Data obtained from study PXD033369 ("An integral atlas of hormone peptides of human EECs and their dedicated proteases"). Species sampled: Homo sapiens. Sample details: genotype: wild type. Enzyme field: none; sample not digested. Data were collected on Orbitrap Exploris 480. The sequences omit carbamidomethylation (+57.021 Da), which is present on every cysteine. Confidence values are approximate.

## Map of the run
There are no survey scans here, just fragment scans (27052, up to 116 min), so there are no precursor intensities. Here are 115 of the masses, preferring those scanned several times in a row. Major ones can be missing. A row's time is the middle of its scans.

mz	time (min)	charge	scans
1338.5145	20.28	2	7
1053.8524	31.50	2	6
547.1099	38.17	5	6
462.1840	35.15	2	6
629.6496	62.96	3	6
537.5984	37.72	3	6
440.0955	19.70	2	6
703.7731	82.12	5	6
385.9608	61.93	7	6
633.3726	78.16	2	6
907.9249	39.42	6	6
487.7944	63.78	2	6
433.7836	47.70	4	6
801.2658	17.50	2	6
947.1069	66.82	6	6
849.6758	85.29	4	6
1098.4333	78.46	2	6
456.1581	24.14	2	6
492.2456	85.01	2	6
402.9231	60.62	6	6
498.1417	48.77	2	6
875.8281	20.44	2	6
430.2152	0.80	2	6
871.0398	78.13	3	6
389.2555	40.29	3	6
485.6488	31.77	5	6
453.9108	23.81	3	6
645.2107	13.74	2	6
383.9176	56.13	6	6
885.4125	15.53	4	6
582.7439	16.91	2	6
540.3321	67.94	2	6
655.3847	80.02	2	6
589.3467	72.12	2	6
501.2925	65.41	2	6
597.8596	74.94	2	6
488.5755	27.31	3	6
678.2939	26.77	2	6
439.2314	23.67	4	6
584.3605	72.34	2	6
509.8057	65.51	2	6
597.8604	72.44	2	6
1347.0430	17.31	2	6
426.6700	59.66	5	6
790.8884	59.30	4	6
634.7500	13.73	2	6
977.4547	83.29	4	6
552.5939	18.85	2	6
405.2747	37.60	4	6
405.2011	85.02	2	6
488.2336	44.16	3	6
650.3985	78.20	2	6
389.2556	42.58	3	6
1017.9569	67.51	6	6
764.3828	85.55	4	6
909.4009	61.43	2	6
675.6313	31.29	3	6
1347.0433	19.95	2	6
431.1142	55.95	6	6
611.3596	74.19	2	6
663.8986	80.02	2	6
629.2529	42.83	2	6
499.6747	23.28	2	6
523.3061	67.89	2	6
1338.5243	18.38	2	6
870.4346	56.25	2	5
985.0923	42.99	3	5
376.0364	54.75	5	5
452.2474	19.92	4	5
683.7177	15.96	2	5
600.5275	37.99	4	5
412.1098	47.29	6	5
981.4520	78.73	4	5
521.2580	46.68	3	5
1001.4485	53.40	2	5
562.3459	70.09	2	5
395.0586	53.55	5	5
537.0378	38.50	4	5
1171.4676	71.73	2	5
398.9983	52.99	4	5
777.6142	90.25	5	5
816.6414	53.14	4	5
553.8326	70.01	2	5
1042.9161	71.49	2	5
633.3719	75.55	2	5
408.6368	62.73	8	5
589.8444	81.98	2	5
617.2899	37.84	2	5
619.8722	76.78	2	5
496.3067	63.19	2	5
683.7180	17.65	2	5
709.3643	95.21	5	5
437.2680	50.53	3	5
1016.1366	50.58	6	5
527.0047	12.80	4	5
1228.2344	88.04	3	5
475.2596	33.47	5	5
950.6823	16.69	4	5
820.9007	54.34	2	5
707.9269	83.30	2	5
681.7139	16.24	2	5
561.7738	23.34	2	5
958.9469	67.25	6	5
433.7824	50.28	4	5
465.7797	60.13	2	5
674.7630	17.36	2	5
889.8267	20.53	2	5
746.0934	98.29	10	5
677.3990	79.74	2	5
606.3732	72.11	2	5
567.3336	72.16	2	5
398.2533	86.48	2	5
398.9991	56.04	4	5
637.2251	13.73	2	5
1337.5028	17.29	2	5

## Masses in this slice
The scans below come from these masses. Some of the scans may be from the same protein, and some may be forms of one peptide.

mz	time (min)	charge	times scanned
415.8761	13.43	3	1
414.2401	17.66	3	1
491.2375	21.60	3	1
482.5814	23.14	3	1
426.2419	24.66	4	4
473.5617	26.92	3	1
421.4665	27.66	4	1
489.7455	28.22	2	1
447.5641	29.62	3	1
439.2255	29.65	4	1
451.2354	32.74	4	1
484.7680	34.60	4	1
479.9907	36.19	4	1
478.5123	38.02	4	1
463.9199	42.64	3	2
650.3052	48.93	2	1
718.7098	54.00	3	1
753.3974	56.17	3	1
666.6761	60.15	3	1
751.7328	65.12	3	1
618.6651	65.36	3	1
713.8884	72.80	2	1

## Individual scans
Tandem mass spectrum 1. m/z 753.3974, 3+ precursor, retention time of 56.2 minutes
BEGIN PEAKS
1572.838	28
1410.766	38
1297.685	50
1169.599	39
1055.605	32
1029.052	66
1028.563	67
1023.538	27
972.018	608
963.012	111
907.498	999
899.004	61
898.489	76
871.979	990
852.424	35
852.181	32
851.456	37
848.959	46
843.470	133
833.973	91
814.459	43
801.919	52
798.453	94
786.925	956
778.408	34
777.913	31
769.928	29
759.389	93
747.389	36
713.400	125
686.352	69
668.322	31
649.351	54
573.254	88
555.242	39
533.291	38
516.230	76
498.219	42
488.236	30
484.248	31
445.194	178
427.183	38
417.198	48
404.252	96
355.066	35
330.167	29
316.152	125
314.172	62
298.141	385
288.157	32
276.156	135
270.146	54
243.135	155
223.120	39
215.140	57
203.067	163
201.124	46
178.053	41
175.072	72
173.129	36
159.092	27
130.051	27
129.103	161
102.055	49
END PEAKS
ID: DSLEAGLPLQVRGYPEEKKE
Match confidence: 99%
From: Chromogranin-A (CHGA, P10645)
Peak identities: {"907.498": "y16 2+", "871.979": "y15 2+", "786.925": "y13 2+", "972.018": "y17 2+", "298.141": "b3-H2O", "445.194": "b4", "203.067": "b2", "243.135": "internal LE", "276.156": "y2", "843.470": "y14 2+", "316.152": "b3", "963.012": "y17-H2O 2+", "404.252": "y3", "759.389": "y6", "573.254": "b6", "898.489": "y16-H2O 2+", "516.230": "b5", "175.072": "a2", "1028.563": "y18 2+", "314.172": "internal LEA", "215.140": "internal LE-CO", "102.055": "E immonium", "417.198": "a4", "201.124": "internal SL", "498.219": "b5-H2O", "555.242": "b6-H2O", "427.183": "b4-H2O", "533.291": "y4", "173.129": "internal SL-CO", "747.389": "p-H2O 3+", "778.408": "y13-NH3 2+", "288.157": "a3", "777.913": "y13-H2O 2+", "668.322": "b7-H2O", "488.236": "a5", "330.167": "internal SLE", "1572.838": "y13", "130.051": "y1-H2O"}

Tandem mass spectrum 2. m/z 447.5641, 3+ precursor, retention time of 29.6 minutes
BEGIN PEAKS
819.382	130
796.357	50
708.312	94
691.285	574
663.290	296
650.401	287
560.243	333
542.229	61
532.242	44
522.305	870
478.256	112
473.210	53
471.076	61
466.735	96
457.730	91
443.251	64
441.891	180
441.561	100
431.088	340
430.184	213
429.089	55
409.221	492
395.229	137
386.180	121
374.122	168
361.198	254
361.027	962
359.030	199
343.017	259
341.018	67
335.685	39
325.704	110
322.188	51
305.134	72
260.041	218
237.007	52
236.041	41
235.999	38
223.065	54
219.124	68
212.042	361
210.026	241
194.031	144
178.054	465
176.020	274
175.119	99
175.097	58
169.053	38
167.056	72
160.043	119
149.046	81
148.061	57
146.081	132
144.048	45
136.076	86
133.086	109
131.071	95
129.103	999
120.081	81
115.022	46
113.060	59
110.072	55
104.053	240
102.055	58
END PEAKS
ID: NRDSSMKLSFR
Match confidence: 99%
From: Chromogranin-A (CHGA, P10645)
Peak identities: {"522.305": "y4", "691.285": "b6", "409.221": "y3", "560.243": "b5", "663.290": "a6", "650.401": "y5", "104.053": "M immonium", "441.891": "p-NH3 3+", "819.382": "b7", "386.180": "b3", "478.256": "y8 2+", "325.704": "y5 2+", "441.561": "p-H2O 3+", "175.119": "y1", "466.735": "b8 2+", "457.730": "b8-H2O 2+", "120.081": "F immonium", "542.229": "b5-H2O", "473.210": "b4", "322.188": "y2"}

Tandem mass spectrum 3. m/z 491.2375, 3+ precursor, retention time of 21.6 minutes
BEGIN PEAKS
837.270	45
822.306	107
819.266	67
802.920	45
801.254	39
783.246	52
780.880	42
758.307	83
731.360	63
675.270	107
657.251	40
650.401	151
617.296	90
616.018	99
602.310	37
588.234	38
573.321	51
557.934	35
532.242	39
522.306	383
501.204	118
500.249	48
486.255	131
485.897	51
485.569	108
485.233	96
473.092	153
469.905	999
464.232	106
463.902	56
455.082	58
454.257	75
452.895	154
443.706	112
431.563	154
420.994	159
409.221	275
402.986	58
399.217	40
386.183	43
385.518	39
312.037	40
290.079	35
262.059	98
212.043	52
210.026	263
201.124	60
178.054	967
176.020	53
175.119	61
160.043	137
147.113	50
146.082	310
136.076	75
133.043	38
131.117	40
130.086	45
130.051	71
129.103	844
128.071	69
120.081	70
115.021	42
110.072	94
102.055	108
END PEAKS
Against scan 2, the neutral mass is about 131.02 Da heavier. Recurring here: scan 2's y1, y3, y4 and y5. Shifted by that mass, divided by the ion's charge: that scan's b6 to 822.306 (b7 here), b8 2+ to 532.242 (b9 2+ here).
ID: DNRDSSM[+15.9949]KLSFR
Match confidence: 99%
From: Chromogranin-A (CHGA, P10645)
Peak identities: {"469.905": "p-CH4SO 3+", "522.306": "y4", "409.221": "y3", "452.895": "y11 3+", "650.401": "y5", "486.255": "y8 2+", "501.204": "b4", "485.569": "p-NH3 3+", "822.306": "b7", "675.270": "b6", "485.233": "p-H2O 3+", "758.307": "b7-CH4SO", "454.257": "y8-CH4SO 2+", "120.081": "F immonium", "175.119": "y1", "386.183": "b3", "399.217": "y6 2+", "657.251": "b6-H2O", "532.242": "b9 2+", "588.234": "b5"}

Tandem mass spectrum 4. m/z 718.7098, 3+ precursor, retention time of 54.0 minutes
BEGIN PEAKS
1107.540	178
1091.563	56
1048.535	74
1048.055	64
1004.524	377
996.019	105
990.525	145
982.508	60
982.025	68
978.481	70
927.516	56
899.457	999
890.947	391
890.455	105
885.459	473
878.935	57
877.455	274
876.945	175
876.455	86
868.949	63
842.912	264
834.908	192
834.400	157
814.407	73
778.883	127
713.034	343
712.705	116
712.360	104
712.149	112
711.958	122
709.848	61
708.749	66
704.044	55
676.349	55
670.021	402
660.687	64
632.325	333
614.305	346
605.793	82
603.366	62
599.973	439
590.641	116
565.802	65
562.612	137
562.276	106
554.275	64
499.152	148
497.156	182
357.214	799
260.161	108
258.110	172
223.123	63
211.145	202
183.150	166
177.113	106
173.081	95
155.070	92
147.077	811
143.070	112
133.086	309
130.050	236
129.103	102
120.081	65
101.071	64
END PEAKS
ID: RGWRPSSREDSLEAGLPLQ
Match confidence: 90%
From: Chromogranin-A (CHGA, P10645)
Peak identities: {"899.457": "b16 2+", "147.077": "y1", "357.214": "y3", "890.947": "b16-NH3 2+", "1004.524": "b18 2+", "614.305": "b10 2+", "713.034": "p-NH3 3+", "842.912": "b15 2+", "130.050": "y1-NH3", "211.145": "internal LP", "834.908": "b15-NH3 2+ iso1", "258.110": "internal EAG", "183.150": "internal LP-CO", "834.400": "b15-NH3 2+", "778.883": "b13 2+", "712.705": "p-H2O 3+", "260.161": "y2", "890.455": "b16-H2O 2+", "996.019": "b18-NH3 2+", "605.793": "b10-NH3 2+", "814.407": "b14 2+", "101.071": "Q immonium", "868.949": "y16-H2O 2+", "927.516": "y9"}

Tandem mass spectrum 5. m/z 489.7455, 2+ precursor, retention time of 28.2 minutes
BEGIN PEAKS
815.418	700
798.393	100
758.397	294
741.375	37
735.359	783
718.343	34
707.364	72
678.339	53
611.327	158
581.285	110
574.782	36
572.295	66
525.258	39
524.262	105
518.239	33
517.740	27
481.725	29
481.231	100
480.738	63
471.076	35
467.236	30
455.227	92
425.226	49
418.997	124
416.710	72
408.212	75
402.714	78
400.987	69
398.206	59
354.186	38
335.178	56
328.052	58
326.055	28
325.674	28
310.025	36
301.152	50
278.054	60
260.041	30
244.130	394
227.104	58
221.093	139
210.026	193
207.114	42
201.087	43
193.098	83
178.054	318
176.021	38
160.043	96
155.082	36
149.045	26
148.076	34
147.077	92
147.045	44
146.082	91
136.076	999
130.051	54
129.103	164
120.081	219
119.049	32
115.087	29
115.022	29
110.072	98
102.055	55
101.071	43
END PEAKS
ID: YGFRGPGPQ
Match confidence: 99%
From: Chromogranin-A (CHGA, P10645)
Peak identities: {"136.076": "Y immonium", "735.359": "b7", "815.418": "y8", "244.130": "y2", "758.397": "y7", "120.081": "F immonium", "611.327": "y6", "221.093": "b2", "581.285": "b5", "524.262": "b4", "481.231": "p-NH3 2+", "798.393": "y8-NH3", "455.227": "y5", "147.077": "y1", "193.098": "a2", "408.212": "y8 2+", "707.364": "a7", "416.710": "b8 2+", "480.738": "p-H2O 2+", "398.206": "y4", "227.104": "y2-NH3", "130.051": "y1-NH3", "678.339": "b6", "301.152": "y3", "101.071": "Q immonium", "741.375": "y7-NH3", "155.082": "internal GP"}

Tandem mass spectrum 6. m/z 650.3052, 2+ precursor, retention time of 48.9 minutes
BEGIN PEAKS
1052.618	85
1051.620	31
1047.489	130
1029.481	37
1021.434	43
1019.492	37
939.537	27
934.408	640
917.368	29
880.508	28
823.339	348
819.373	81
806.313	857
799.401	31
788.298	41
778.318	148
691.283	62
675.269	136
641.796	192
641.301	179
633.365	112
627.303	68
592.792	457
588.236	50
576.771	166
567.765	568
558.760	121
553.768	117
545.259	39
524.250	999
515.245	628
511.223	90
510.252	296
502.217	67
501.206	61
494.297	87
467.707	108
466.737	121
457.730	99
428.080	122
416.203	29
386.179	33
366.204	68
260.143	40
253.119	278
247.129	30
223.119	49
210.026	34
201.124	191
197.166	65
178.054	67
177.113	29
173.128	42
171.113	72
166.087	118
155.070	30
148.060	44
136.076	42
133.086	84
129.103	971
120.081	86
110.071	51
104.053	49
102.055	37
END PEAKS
Against scan 3, this peptide measures about 172.09 Da lighter. The peaks in common include scan 3's b3, b4, b5 and b6.
ID: DNRDSSMKLSF
Match confidence: 99%
From: Chromogranin-A (CHGA, P10645)
Peak identities: {"524.250": "b9 2+", "806.313": "b7", "934.408": "b8", "515.245": "b9-H2O 2+", "567.765": "b10 2+", "592.792": "y10 2+", "253.119": "y2", "641.796": "p-NH3 2+", "201.124": "internal LS", "641.301": "p-H2O 2+", "778.318": "a7", "675.269": "b6", "1047.489": "b9", "558.760": "b10-H2O 2+", "166.087": "y1", "467.707": "b8 2+", "494.297": "y4", "120.081": "F immonium", "366.204": "y3", "501.206": "b4", "588.236": "b5", "104.053": "M immonium", "173.128": "internal LS-CO", "788.298": "b7-H2O", "260.143": "internal MK", "1019.492": "a9", "1029.481": "b9-H2O", "386.179": "b3", "799.401": "y7", "917.368": "b8-NH3"}

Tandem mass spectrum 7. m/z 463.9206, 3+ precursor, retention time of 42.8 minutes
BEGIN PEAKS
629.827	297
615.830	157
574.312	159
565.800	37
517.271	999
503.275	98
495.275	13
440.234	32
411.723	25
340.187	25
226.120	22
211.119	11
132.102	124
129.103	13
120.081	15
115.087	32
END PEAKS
ID: ARAYGFRGPGPQL
Match confidence: 90%
From: Chromogranin-A (CHGA, P10645)
Peak identities: {"517.271": "b10 2+", "629.827": "b12 2+", "132.102": "y1", "565.800": "b11 2+", "440.234": "b8 2+", "411.723": "b7 2+", "340.187": "y3-NH3", "226.120": "internal PQ", "120.081": "F immonium", "211.119": "b2-NH3"}

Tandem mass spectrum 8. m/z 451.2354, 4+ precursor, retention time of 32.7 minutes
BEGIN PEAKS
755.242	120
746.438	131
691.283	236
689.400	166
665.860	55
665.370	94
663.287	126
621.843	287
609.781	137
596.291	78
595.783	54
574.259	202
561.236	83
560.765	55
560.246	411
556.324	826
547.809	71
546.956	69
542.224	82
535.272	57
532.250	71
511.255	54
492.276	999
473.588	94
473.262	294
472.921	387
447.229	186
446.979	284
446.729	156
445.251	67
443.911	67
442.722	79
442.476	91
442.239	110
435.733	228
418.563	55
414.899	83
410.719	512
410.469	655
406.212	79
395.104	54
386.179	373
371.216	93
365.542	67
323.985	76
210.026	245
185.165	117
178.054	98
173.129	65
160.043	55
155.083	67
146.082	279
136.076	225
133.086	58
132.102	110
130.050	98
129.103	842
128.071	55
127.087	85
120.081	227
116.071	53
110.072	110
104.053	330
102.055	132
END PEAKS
Compared with scan 2, this peptide measures about 461.24 Da heavier. Recurring here: scan 2's b3, b5 and b6. Shifted by that mass, divided by the ion's charge: scan 2's y5 2+ to 556.324 (y9 2+ here).
ID: NRDSSMKLSFRARAY
Match confidence: 99%
From: Chromogranin-A (CHGA, P10645)
Peak identities: {"492.276": "y8 2+", "556.324": "y9 2+", "560.246": "b5", "472.921": "y12 3+", "386.179": "b3", "104.053": "M immonium", "621.843": "y10 2+", "446.979": "p-NH3 4+", "691.283": "b6", "435.733": "y7 2+", "120.081": "F immonium", "136.076": "Y immonium", "447.229": "p-NH3 4+ iso1", "446.729": "p-H2O 4+", "663.287": "a6", "371.216": "y9 3+", "414.899": "y10 3+", "547.809": "y9-NH3 2+", "532.250": "a5", "443.911": "y11 3+"}

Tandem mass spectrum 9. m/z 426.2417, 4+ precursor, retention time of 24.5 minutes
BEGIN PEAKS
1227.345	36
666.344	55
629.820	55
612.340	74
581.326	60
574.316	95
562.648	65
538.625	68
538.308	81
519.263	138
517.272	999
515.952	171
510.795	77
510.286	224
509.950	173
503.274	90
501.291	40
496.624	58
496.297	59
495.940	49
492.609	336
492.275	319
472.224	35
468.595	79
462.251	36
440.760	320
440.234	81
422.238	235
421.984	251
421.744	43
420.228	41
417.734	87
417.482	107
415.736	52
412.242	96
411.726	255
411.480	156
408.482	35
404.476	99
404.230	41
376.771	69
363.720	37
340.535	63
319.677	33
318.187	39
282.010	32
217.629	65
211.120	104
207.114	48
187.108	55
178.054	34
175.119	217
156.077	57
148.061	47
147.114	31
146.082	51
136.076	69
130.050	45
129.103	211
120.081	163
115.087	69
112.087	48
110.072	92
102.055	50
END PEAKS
Relative to scan 7, this peptide measures about 312.20 Da heavier. The peaks in common include scan 7's b7 2+, b8 2+, b10 2+ and b12 2+.
ID: ARAYGFRGPGPQLRR
Match confidence: 99%
From: Chromogranin-A (CHGA, P10645)
Peak identities: {"517.272": "b10 2+", "492.609": "y13 3+ iso1", "440.760": "y8 2+", "492.275": "y13 3+", "411.726": "b7 2+", "421.984": "p-NH3 4+", "422.238": "p-NH3 4+ iso1", "510.286": "b14 3+ iso1", "175.119": "y1", "509.950": "b14 3+", "120.081": "F immonium", "519.263": "b5", "211.120": "b2-NH3", "412.242": "y7 2+", "440.234": "b8 2+", "468.595": "y12 3+", "612.340": "y11-NH3 2+", "136.076": "Y immonium", "666.344": "b6", "629.820": "b12 2+", "112.087": "R-NH3 immonium", "421.744": "p-H2O 4+", "363.720": "y6 2+", "462.251": "b4", "408.482": "y14 4+"}

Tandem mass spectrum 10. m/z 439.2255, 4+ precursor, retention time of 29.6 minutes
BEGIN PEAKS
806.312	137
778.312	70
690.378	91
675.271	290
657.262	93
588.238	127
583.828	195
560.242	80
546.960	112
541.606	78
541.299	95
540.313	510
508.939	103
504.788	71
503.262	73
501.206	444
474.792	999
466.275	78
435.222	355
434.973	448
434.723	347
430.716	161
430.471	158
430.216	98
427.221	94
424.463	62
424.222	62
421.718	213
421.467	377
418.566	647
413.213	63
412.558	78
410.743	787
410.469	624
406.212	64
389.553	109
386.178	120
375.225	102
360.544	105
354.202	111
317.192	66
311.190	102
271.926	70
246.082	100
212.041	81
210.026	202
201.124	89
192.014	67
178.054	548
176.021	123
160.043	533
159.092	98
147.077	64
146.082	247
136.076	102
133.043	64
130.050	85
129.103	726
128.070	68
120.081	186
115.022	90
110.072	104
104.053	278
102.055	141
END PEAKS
Relative to scan 6, this peptide measures about 454.28 Da heavier. Recurring here: that scan's b3, b4, b5, b6 and b7.
ID: DNRDSSMKLSFRARA
Match confidence: 99%
From: Chromogranin-A (CHGA, P10645)
Peak identities: {"474.792": "y8 2+", "410.743": "y7 2+", "418.566": "y11 3+", "410.469": "y14 4+", "540.313": "y9 2+", "434.973": "p-NH3 4+", "501.206": "b4", "435.222": "p-NH3 4+ iso1", "434.723": "p-H2O 4+", "675.271": "b6", "104.053": "M immonium", "583.828": "y10 2+", "120.081": "F immonium", "806.312": "b7", "588.238": "b5", "386.178": "b3", "546.960": "y14 3+", "354.202": "y6 2+", "389.553": "y10 3+", "360.544": "y9 3+", "508.939": "y13 3+", "657.262": "b6-H2O", "201.124": "internal LS", "560.242": "a5", "466.275": "y8-NH3 2+", "778.312": "a7", "317.192": "y3"}

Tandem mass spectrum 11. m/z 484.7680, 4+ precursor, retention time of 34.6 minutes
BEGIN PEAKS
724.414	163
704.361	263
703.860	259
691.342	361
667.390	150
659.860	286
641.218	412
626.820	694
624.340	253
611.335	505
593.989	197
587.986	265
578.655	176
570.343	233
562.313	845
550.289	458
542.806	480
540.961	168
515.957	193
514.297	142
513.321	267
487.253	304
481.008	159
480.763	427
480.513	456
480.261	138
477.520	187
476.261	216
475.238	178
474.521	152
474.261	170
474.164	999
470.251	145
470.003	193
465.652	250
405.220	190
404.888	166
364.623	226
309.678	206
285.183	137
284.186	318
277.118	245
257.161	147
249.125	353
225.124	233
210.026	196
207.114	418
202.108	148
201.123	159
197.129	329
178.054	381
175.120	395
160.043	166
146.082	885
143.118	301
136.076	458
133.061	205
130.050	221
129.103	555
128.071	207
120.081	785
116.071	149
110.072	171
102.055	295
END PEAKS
ID: SFRARAYGFRGPGPQLR
Match confidence: 99%
From: Chromogranin-A (CHGA, P10645)
Peak identities: {"120.081": "F immonium", "626.820": "b11-NH3 2+", "542.806": "y10 2+", "136.076": "Y immonium", "550.289": "b15 3+", "480.513": "p-NH3 4+", "480.763": "p-NH3 4+ iso1", "207.114": "a2", "175.120": "y1", "659.860": "y12 2+", "513.321": "y4", "587.986": "b16 3+", "704.361": "b13-NH3 2+ iso1", "703.860": "b13-NH3 2+", "624.340": "y11 2+", "570.343": "y5", "309.678": "b5 2+", "515.957": "y14 3+", "405.220": "b10 3+ iso1", "404.888": "b10 3+", "724.414": "y7", "667.390": "y6", "257.161": "y4 2+", "514.297": "y9 2+", "480.261": "p-H2O 4+"}

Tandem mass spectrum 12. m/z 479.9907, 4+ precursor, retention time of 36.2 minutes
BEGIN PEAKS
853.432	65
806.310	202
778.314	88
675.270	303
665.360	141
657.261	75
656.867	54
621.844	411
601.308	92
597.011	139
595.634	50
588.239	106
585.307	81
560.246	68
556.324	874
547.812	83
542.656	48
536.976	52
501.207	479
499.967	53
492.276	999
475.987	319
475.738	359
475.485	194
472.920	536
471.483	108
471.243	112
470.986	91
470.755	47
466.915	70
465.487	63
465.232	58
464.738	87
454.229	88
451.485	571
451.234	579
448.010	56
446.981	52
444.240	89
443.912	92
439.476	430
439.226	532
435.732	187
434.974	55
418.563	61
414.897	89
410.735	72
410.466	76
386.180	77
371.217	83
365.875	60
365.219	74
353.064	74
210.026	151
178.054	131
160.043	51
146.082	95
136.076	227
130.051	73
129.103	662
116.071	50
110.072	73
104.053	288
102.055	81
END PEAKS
Compared with scan 8, this peptide measures about 115.02 Da heavier. Shared peaks include that scan's y7 2+, y8 2+, y9 2+, y9 3+, y10 2+, y10 3+, y11 3+ and y12 3+. Moved by the same mass: that scan's b3 to 501.207 (b4 here), b5 to 675.270 (b6 here), b6 to 806.310 (b7 here).
ID: DNRDSSMKLSFRARAY
Match confidence: 99%
From: Chromogranin-A (CHGA, P10645)
Peak identities: {"492.276": "y8 2+", "556.324": "y9 2+", "451.234": "y15 4+", "451.485": "y15 4+ iso1", "472.920": "y12 3+", "501.207": "b4", "621.844": "y10 2+", "475.738": "p-NH3 4+", "475.987": "p-NH3 4+ iso1", "675.270": "b6", "104.053": "M immonium", "136.076": "Y immonium", "806.310": "b7", "475.485": "p-H2O 4+", "435.732": "y7 2+", "665.360": "y11 2+", "588.239": "b5", "601.308": "y15 3+", "443.912": "y11 3+", "414.897": "y10 3+", "778.314": "a7", "371.217": "y9 3+", "547.812": "y9-NH3 2+", "386.180": "b3", "657.261": "b6-H2O", "560.246": "a5", "853.432": "y7-NH3"}

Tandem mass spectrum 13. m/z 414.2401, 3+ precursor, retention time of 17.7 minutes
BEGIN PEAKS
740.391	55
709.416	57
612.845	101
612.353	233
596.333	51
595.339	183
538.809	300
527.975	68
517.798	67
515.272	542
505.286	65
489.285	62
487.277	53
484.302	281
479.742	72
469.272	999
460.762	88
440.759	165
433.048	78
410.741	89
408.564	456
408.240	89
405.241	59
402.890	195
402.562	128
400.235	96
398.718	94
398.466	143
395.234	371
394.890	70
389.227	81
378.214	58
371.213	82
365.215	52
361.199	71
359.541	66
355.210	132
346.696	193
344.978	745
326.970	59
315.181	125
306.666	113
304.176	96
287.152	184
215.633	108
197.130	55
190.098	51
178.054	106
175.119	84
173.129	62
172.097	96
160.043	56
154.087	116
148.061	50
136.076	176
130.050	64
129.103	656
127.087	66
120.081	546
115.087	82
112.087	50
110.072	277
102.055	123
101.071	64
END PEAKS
ID: FRGPGPQLRRG
Match confidence: 99%
From: Chromogranin-A (CHGA, P10645)
Peak identities: {"469.272": "y9 2+", "120.081": "F immonium", "515.272": "b5", "408.564": "p-NH3 3+", "538.809": "y10-NH3 2+", "484.302": "y4-NH3", "612.353": "y5-NH3", "287.152": "b2-NH3", "440.759": "y8 2+", "355.210": "y6-NH3 2+", "306.666": "b6 2+", "304.176": "b2", "172.097": "b3-H2O 2+", "408.240": "p-H2O 3+", "460.762": "y9-NH3 2+", "371.213": "y3-NH3", "361.199": "b3", "505.286": "b9 2+", "101.071": "Q immonium", "709.416": "y6-NH3", "740.391": "b7", "487.277": "a5", "365.215": "y10 3+", "112.087": "R-NH3 immonium"}

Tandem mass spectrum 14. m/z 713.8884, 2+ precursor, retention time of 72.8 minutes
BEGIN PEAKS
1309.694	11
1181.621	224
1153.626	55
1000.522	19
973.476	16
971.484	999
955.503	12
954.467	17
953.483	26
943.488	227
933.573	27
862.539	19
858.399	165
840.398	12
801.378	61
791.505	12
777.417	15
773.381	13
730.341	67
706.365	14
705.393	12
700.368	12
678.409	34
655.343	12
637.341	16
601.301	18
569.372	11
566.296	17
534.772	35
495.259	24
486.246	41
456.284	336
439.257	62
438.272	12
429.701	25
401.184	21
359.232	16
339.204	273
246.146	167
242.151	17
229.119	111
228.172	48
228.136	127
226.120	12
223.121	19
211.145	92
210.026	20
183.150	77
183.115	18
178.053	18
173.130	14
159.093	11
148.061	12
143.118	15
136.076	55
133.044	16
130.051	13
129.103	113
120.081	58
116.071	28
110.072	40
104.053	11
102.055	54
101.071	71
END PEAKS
ID: REDSLEAGLPLQV
Match confidence: 90%
From: Chromogranin-A (CHGA, P10645)
Peak identities: {"971.484": "b9", "456.284": "y4", "339.204": "internal PLQ", "943.488": "a9", "1181.621": "b11", "246.146": "y2", "858.399": "b8", "228.136": "y2-H2O", "229.119": "y2-NH3", "211.145": "internal LP", "183.150": "internal LP-CO", "101.071": "Q immonium", "730.341": "b6", "439.257": "y4-NH3", "801.378": "b7", "1153.626": "a11", "102.055": "E immonium", "486.246": "b9 2+", "534.772": "b10 2+", "429.701": "b8 2+", "401.184": "b3", "601.301": "b5", "242.151": "internal LQ", "359.232": "y3", "773.381": "a7", "655.343": "b12 2+", "438.272": "y4-H2O", "569.372": "y5"}

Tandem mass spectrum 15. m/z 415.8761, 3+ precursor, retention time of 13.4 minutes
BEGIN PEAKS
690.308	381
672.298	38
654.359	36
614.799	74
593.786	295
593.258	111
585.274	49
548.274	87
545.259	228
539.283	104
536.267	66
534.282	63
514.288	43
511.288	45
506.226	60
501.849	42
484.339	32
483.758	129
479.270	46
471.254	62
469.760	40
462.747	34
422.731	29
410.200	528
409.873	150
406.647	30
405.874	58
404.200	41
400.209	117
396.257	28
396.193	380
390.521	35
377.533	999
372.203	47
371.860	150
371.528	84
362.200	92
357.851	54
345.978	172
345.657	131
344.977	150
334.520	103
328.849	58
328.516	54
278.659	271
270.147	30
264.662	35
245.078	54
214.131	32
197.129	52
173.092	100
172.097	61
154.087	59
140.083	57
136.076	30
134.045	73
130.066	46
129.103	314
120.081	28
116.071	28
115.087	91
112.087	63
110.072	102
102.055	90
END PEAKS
ID: RGWRPSSRED
Match confidence: 99%
From: Chromogranin-A (CHGA, P10645)
Peak identities: {"410.200": "p-NH3 3+", "690.308": "y6", "278.659": "b4 2+", "545.259": "y9 2+", "409.873": "p-H2O 3+", "345.657": "y6 2+", "483.758": "b8-NH3 2+", "400.209": "b3", "593.258": "y5", "539.283": "b4-NH3", "102.055": "E immonium", "548.274": "b9-NH3 2+", "134.045": "y1", "112.087": "R-NH3 immonium", "506.226": "y4", "245.078": "y2-H2O", "672.298": "y6-H2O", "214.131": "b2", "270.147": "b4-NH3 2+"}

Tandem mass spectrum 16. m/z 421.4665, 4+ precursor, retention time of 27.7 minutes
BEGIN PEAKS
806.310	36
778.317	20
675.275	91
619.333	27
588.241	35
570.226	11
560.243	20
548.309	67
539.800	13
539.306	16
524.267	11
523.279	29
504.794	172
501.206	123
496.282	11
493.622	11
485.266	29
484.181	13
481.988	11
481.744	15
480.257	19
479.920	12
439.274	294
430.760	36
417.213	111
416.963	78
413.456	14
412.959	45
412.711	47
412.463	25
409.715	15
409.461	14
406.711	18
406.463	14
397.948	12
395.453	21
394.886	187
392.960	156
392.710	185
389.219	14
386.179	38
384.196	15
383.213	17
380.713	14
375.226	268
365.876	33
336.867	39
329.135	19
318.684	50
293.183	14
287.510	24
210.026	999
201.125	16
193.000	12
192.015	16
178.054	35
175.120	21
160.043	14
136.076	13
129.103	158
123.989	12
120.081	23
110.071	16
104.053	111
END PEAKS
Against scan 10, this peptide measures about 71.04 Da lighter. Shared peaks include that scan's b3, b4, b5, b6 and b7. Moved by the same mass, divided by the ion's charge: scan 10's y6 2+ to 318.684 (y5 2+ here), y7 2+ to 375.226 (y6 2+ here), y8 2+ to 439.274 (y7 2+ here), y9 2+ to 504.794 (y8 2+ here), y9 3+ to 336.867 (y8 3+ here).
ID: DNRDSSMKLSFRAR
Match confidence: 99%
From: Chromogranin-A (CHGA, P10645)
Peak identities: {"439.274": "y7 2+", "375.226": "y6 2+", "394.886": "y10 3+", "392.710": "y13 4+", "504.794": "y8 2+", "392.960": "y13 4+ iso1", "501.206": "b4", "104.053": "M immonium", "417.213": "p-NH3 4+", "675.275": "b6", "416.963": "p-H2O 4+", "548.309": "y9 2+", "318.684": "y5 2+", "336.867": "y8 3+", "386.179": "b3", "430.760": "y7-NH3 2+", "806.310": "b7", "588.241": "b5", "365.876": "y9 3+", "523.279": "y13 3+", "485.266": "y12 3+", "619.333": "y5-NH3", "120.081": "F immonium", "175.120": "y1", "560.243": "a5", "778.317": "a7", "329.135": "b6-H2O 2+", "539.306": "y9-H2O 2+", "201.125": "internal LS", "293.183": "y7 3+", "484.181": "b4-NH3", "539.800": "y9-NH3 2+", "496.282": "y8-NH3 2+", "570.226": "b5-H2O"}

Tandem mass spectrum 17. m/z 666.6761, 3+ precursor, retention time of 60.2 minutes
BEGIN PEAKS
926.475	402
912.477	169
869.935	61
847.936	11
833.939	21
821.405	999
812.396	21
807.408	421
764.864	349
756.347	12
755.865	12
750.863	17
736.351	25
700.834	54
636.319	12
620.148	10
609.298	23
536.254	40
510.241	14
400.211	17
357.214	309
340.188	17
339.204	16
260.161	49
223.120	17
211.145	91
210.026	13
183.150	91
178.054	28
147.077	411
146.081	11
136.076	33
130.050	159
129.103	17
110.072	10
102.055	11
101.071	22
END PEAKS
Relative to scan 4, this peptide measures about 156.10 Da lighter. Shared peaks include that scan's y1, y2 and y3. Shifted by that mass, divided by the ion's charge: that scan's b10 2+ to 536.254 (b9 2+ here), b13 2+ to 700.834 (b12 2+ here), b14 2+ to 736.351 (b13 2+ here), b15 2+ to 764.864 (b14 2+ here), b16 2+ to 821.405 (b15 2+ here).
ID: GWRPSSREDSLEAGLPLQ
Match confidence: 99%
From: Chromogranin-A (CHGA, P10645)
Peak identities: {"821.405": "b15 2+", "147.077": "y1", "926.475": "b17 2+", "764.864": "b14 2+", "357.214": "y3", "130.050": "y1-NH3", "211.145": "internal LP", "183.150": "internal LP-CO", "869.935": "b16 2+", "700.834": "b12 2+", "260.161": "y2", "536.254": "b9 2+", "736.351": "b13 2+", "101.071": "Q immonium", "812.396": "b15-H2O 2+", "400.211": "b3", "340.188": "y3-NH3", "339.204": "y3-H2O", "756.347": "b14-NH3 2+", "636.319": "b11 2+", "755.865": "b14-H2O 2+", "102.055": "E immonium"}

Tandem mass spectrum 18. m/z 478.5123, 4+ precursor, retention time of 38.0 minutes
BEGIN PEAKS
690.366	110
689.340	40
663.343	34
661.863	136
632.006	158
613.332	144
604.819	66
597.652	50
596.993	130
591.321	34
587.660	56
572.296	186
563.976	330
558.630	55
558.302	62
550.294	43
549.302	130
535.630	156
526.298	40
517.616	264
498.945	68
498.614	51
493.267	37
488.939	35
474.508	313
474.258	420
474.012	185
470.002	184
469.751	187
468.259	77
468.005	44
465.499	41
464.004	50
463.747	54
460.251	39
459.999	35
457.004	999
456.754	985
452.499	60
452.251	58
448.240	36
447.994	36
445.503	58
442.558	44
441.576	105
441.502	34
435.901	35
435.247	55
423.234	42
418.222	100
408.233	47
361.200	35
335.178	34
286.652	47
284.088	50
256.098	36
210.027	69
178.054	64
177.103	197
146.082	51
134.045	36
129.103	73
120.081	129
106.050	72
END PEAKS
ID: GFRGPGPQLRRGWRPSS
Match confidence: 90%
From: Chromogranin-A (CHGA, P10645)
Peak identities: {"474.258": "p-NH3 4+", "474.508": "p-NH3 4+ iso1", "517.616": "y14 3+", "177.103": "a2", "572.296": "b6", "474.012": "p-H2O 4+", "613.332": "y10-NH3 2+", "661.863": "y11-NH3 2+", "549.302": "y9-NH3 2+", "120.081": "F immonium", "690.366": "y12-NH3 2+", "418.222": "b4", "106.050": "y1", "498.945": "y13 3+ iso1", "498.614": "y13 3+", "286.652": "b6 2+", "408.233": "b11 3+", "689.340": "y6", "361.200": "b3", "335.178": "b7 2+"}

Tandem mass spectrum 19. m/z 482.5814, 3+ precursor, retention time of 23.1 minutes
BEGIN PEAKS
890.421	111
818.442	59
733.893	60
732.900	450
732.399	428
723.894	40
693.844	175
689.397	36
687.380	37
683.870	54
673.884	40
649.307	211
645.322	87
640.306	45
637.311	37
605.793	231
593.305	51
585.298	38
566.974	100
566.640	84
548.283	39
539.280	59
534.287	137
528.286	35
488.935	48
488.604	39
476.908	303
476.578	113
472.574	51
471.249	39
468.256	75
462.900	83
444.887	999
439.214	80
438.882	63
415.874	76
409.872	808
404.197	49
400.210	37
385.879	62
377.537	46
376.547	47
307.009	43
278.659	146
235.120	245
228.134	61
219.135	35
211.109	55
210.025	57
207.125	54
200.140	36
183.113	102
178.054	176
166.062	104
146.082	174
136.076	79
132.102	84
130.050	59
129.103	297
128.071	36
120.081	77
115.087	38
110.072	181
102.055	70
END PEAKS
Compared with scan 15, the neutral mass is about 200.12 Da heavier. Shared peaks include scan 15's b3 and b4 2+. Moved by the same mass, divided by the ion's charge: that scan's y6 to 890.421 (y8 here), y9 2+ to 645.322 (y11 2+ here).
ID: RGWRPSSREDSL
Match confidence: 80%
From: Chromogranin-A (CHGA, P10645), if the peptide is right
Peak identities: {"476.908": "p-NH3 3+", "605.793": "b10-NH3 2+", "649.307": "b11-NH3 2+", "278.659": "b4 2+", "476.578": "p-H2O 3+", "890.421": "y8", "645.322": "y11 2+", "132.102": "y1", "102.055": "E immonium", "539.280": "b4-NH3", "548.283": "b9-NH3 2+", "400.210": "b3", "219.135": "y2"}

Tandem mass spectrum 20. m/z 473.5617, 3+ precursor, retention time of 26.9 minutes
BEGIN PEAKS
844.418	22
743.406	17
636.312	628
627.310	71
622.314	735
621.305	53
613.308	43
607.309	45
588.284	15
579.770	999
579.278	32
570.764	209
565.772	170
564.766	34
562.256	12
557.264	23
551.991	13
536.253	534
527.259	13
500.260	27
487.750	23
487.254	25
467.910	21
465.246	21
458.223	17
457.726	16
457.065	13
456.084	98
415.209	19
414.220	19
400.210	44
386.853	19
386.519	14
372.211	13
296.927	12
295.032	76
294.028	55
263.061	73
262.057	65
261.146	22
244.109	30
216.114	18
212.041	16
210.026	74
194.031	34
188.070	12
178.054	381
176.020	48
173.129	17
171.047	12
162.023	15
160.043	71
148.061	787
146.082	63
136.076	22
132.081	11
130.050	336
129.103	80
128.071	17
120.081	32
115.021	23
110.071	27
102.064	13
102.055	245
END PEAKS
Compared with scan 17, this peptide measures about 579.34 Da lighter. The peaks in common include that scan's b3, b9 2+ and b11 2+.
ID: GWRPSSREDSLE
Match confidence: 99%
From: Chromogranin-A (CHGA, P10645)
Peak identities: {"579.770": "b10 2+", "148.061": "y1", "636.312": "b11 2+", "536.253": "b9 2+", "130.050": "y1-H2O", "102.055": "E immonium", "570.764": "b10-H2O 2+", "627.310": "b11-H2O 2+", "400.210": "b3", "579.278": "y10-H2O 2+", "244.109": "b2", "261.146": "y2", "414.220": "b7 2+", "216.114": "a2", "588.284": "y10 2+", "372.211": "a3"}

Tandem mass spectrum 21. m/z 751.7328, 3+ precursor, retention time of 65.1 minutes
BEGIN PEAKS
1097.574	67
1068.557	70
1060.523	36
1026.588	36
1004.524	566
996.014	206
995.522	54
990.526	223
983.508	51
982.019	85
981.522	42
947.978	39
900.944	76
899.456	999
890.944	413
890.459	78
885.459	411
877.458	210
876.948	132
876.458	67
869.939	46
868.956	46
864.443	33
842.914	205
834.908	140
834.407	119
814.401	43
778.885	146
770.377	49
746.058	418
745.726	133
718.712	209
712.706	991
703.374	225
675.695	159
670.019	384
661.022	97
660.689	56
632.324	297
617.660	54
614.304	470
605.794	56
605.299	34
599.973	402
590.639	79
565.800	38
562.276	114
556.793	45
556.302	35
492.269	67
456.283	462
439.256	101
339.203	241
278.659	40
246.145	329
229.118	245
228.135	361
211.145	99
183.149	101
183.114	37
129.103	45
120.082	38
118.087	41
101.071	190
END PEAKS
Relative to scan 4, the neutral mass is about 99.07 Da heavier. Recurring here: scan 4's b10 2+, b13 2+, b14 2+, b15 2+, b16 2+ and b18 2+. Shifted by that mass: that scan's y1 to 246.145 (y2 here), y3 to 456.283 (y4 here), y9 to 1026.588 (y10 here).
ID: RGWRPSSREDSLEAGLPLQV
Match confidence: 99%
From: Chromogranin-A (CHGA, P10645)
Peak identities: {"899.456": "b16 2+", "1004.524": "b18 2+", "614.304": "b10 2+", "456.283": "y4", "746.058": "p-NH3 3+", "890.944": "b16-NH3 2+", "228.135": "y2-H2O", "246.145": "y2", "229.118": "y2-NH3", "339.203": "internal PLQ", "996.014": "b18-NH3 2+", "842.914": "b15 2+", "101.071": "Q immonium", "778.885": "b13 2+", "834.908": "b15-NH3 2+ iso1", "745.726": "p-H2O 3+", "834.407": "b15-NH3 2+", "439.256": "y4-NH3", "183.149": "internal LP-CO", "211.145": "internal LP", "890.459": "b16-H2O 2+", "1068.557": "b19 2+", "492.269": "b8 2+", "605.794": "b10-NH3 2+", "995.522": "b18-H2O 2+", "770.377": "b13-NH3 2+", "556.793": "b9 2+", "814.401": "b14 2+", "118.087": "y1", "278.659": "b4 2+", "947.978": "b17 2+", "1026.588": "y10", "605.299": "b10-H2O 2+"}

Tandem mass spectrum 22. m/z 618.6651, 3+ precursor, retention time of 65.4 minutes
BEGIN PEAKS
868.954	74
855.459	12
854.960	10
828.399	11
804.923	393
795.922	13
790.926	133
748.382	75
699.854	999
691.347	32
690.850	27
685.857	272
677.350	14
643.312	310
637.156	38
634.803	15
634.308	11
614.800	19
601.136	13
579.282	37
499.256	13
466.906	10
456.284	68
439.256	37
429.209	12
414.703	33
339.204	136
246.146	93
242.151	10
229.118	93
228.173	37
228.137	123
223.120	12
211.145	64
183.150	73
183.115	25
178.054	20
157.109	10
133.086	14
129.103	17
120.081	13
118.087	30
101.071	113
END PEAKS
Against scan 21, the neutral mass is about 399.20 Da lighter. Shared peaks include that scan's y1, y2 and y4. Shifted by that mass, divided by the ion's charge: scan 21's b10 2+ to 414.703 (b7 2+ here), b13 2+ to 579.282 (b10 2+ here), b14 2+ to 614.800 (b11 2+ here), b15 2+ to 643.312 (b12 2+ here), b16 2+ to 699.854 (b13 2+ here).
ID: RPSSREDSLEAGLPLQV
Match confidence: 99%
From: Chromogranin-A (CHGA, P10645)
Peak identities: {"699.854": "b13 2+", "804.923": "b15 2+", "643.312": "b12 2+", "339.204": "internal PLQ", "228.137": "y2-H2O", "101.071": "Q immonium", "246.146": "y2", "229.118": "y2-NH3", "748.382": "b14 2+", "868.954": "b16 2+", "183.150": "internal LP-CO", "456.284": "y4", "211.145": "internal LP", "579.282": "b10 2+", "439.256": "y4-NH3", "414.703": "b7 2+", "691.347": "b13-NH3 2+", "118.087": "y1", "690.850": "b13-H2O 2+", "614.800": "b11 2+", "634.803": "b12-NH3 2+", "795.922": "b15-H2O 2+", "828.399": "b7", "634.308": "b12-H2O 2+", "242.151": "internal LQ"}

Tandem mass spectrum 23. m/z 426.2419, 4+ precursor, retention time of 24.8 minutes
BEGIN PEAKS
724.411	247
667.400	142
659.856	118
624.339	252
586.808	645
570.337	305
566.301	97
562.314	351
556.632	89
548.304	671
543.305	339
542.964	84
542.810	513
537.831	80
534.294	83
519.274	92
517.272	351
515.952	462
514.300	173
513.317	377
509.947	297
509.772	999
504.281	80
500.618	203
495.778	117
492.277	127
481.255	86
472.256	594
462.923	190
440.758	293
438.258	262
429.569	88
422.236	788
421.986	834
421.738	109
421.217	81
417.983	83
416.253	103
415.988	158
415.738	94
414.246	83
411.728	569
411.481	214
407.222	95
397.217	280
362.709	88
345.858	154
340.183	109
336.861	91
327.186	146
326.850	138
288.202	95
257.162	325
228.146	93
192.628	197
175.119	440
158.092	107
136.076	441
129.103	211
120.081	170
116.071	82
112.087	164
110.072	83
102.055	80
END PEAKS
Against scan 11, the neutral mass is about 234.10 Da lighter. Shared peaks include that scan's y5, y6, y7, y9 2+, y10 2+, y11 2+, y12 2+ and y14 3+. Moved by the same mass, divided by the ion's charge: that scan's b5 2+ to 192.628 (b3 2+ here), b10 3+ to 326.850 (b8 3+ here), b15 3+ to 472.256 (b13 3+ here), b16 3+ to 509.947 (b14 3+ here).
ID: RARAYGFRGPGPQLR
Match confidence: 99%
From: Chromogranin-A (CHGA, P10645)
Peak identities: {"509.772": "b9-NH3 2+", "421.986": "p-NH3 4+", "422.236": "p-NH3 4+ iso1", "586.808": "b11-NH3 2+", "472.256": "b13 3+", "411.728": "b7 2+", "542.810": "y10 2+", "515.952": "y14 3+", "136.076": "Y immonium", "175.119": "y1", "513.317": "y4", "257.162": "y4 2+", "570.337": "y5", "509.947": "b14 3+", "440.758": "y8 2+", "397.217": "b11 3+", "438.258": "b4-NH3", "624.339": "y11 2+", "724.411": "y7", "192.628": "b3 2+", "514.300": "y9 2+", "120.081": "F immonium", "112.087": "R-NH3 immonium", "345.858": "b9 3+", "327.186": "b8 3+ iso1", "667.400": "y6", "326.850": "b8 3+", "492.277": "y13 3+", "659.856": "y12 2+", "421.738": "p-H2O 4+", "158.092": "y1-NH3", "288.202": "y2", "228.146": "b2", "362.709": "y7 2+", "429.569": "b12 3+", "481.255": "b8-NH3 2+", "534.294": "y10-NH3 2+"}

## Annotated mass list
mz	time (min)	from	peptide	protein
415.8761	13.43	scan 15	RGWRPSSRED	CHGA
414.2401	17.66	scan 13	FRGPGPQLRRG	CHGA
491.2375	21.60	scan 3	DNRDSSM[+15.9949]KLSFR	CHGA
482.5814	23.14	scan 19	RGWRPSSREDSL (uncertain)	CHGA, if the peptide is right
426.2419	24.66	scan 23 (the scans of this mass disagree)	RARAYGFRGPGPQLR	CHGA
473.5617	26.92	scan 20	GWRPSSREDSLE	CHGA
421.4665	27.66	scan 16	DNRDSSMKLSFRAR	CHGA
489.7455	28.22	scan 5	YGFRGPGPQ	CHGA
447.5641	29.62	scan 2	NRDSSMKLSFR	CHGA
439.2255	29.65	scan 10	DNRDSSMKLSFRARA	CHGA
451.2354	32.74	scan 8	NRDSSMKLSFRARAY	CHGA
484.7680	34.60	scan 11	SFRARAYGFRGPGPQLR	CHGA
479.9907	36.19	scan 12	DNRDSSMKLSFRARAY	CHGA
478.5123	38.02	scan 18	GFRGPGPQLRRGWRPSS	CHGA
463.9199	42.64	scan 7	ARAYGFRGPGPQL	CHGA
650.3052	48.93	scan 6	DNRDSSMKLSF	CHGA
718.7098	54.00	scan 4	RGWRPSSREDSLEAGLPLQ	CHGA
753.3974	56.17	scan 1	DSLEAGLPLQVRGYPEEKKE	CHGA
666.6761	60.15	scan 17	GWRPSSREDSLEAGLPLQ	CHGA
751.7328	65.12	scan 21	RGWRPSSREDSLEAGLPLQV	CHGA
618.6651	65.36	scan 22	RPSSREDSLEAGLPLQV	CHGA
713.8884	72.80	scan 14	REDSLEAGLPLQV	CHGA

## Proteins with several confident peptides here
- Scans 1, 2, 3, 4, 5, 6, 7, 8, 9, 10, 11, 12, 13, 14, 15, 16, 17, 18, 20, 21, 22 and 23: 22 peptides of Chromogranin-A (CHGA, P10645). These scans cover residues 366-420 of its 457 residues. Scan 19 may belong here too.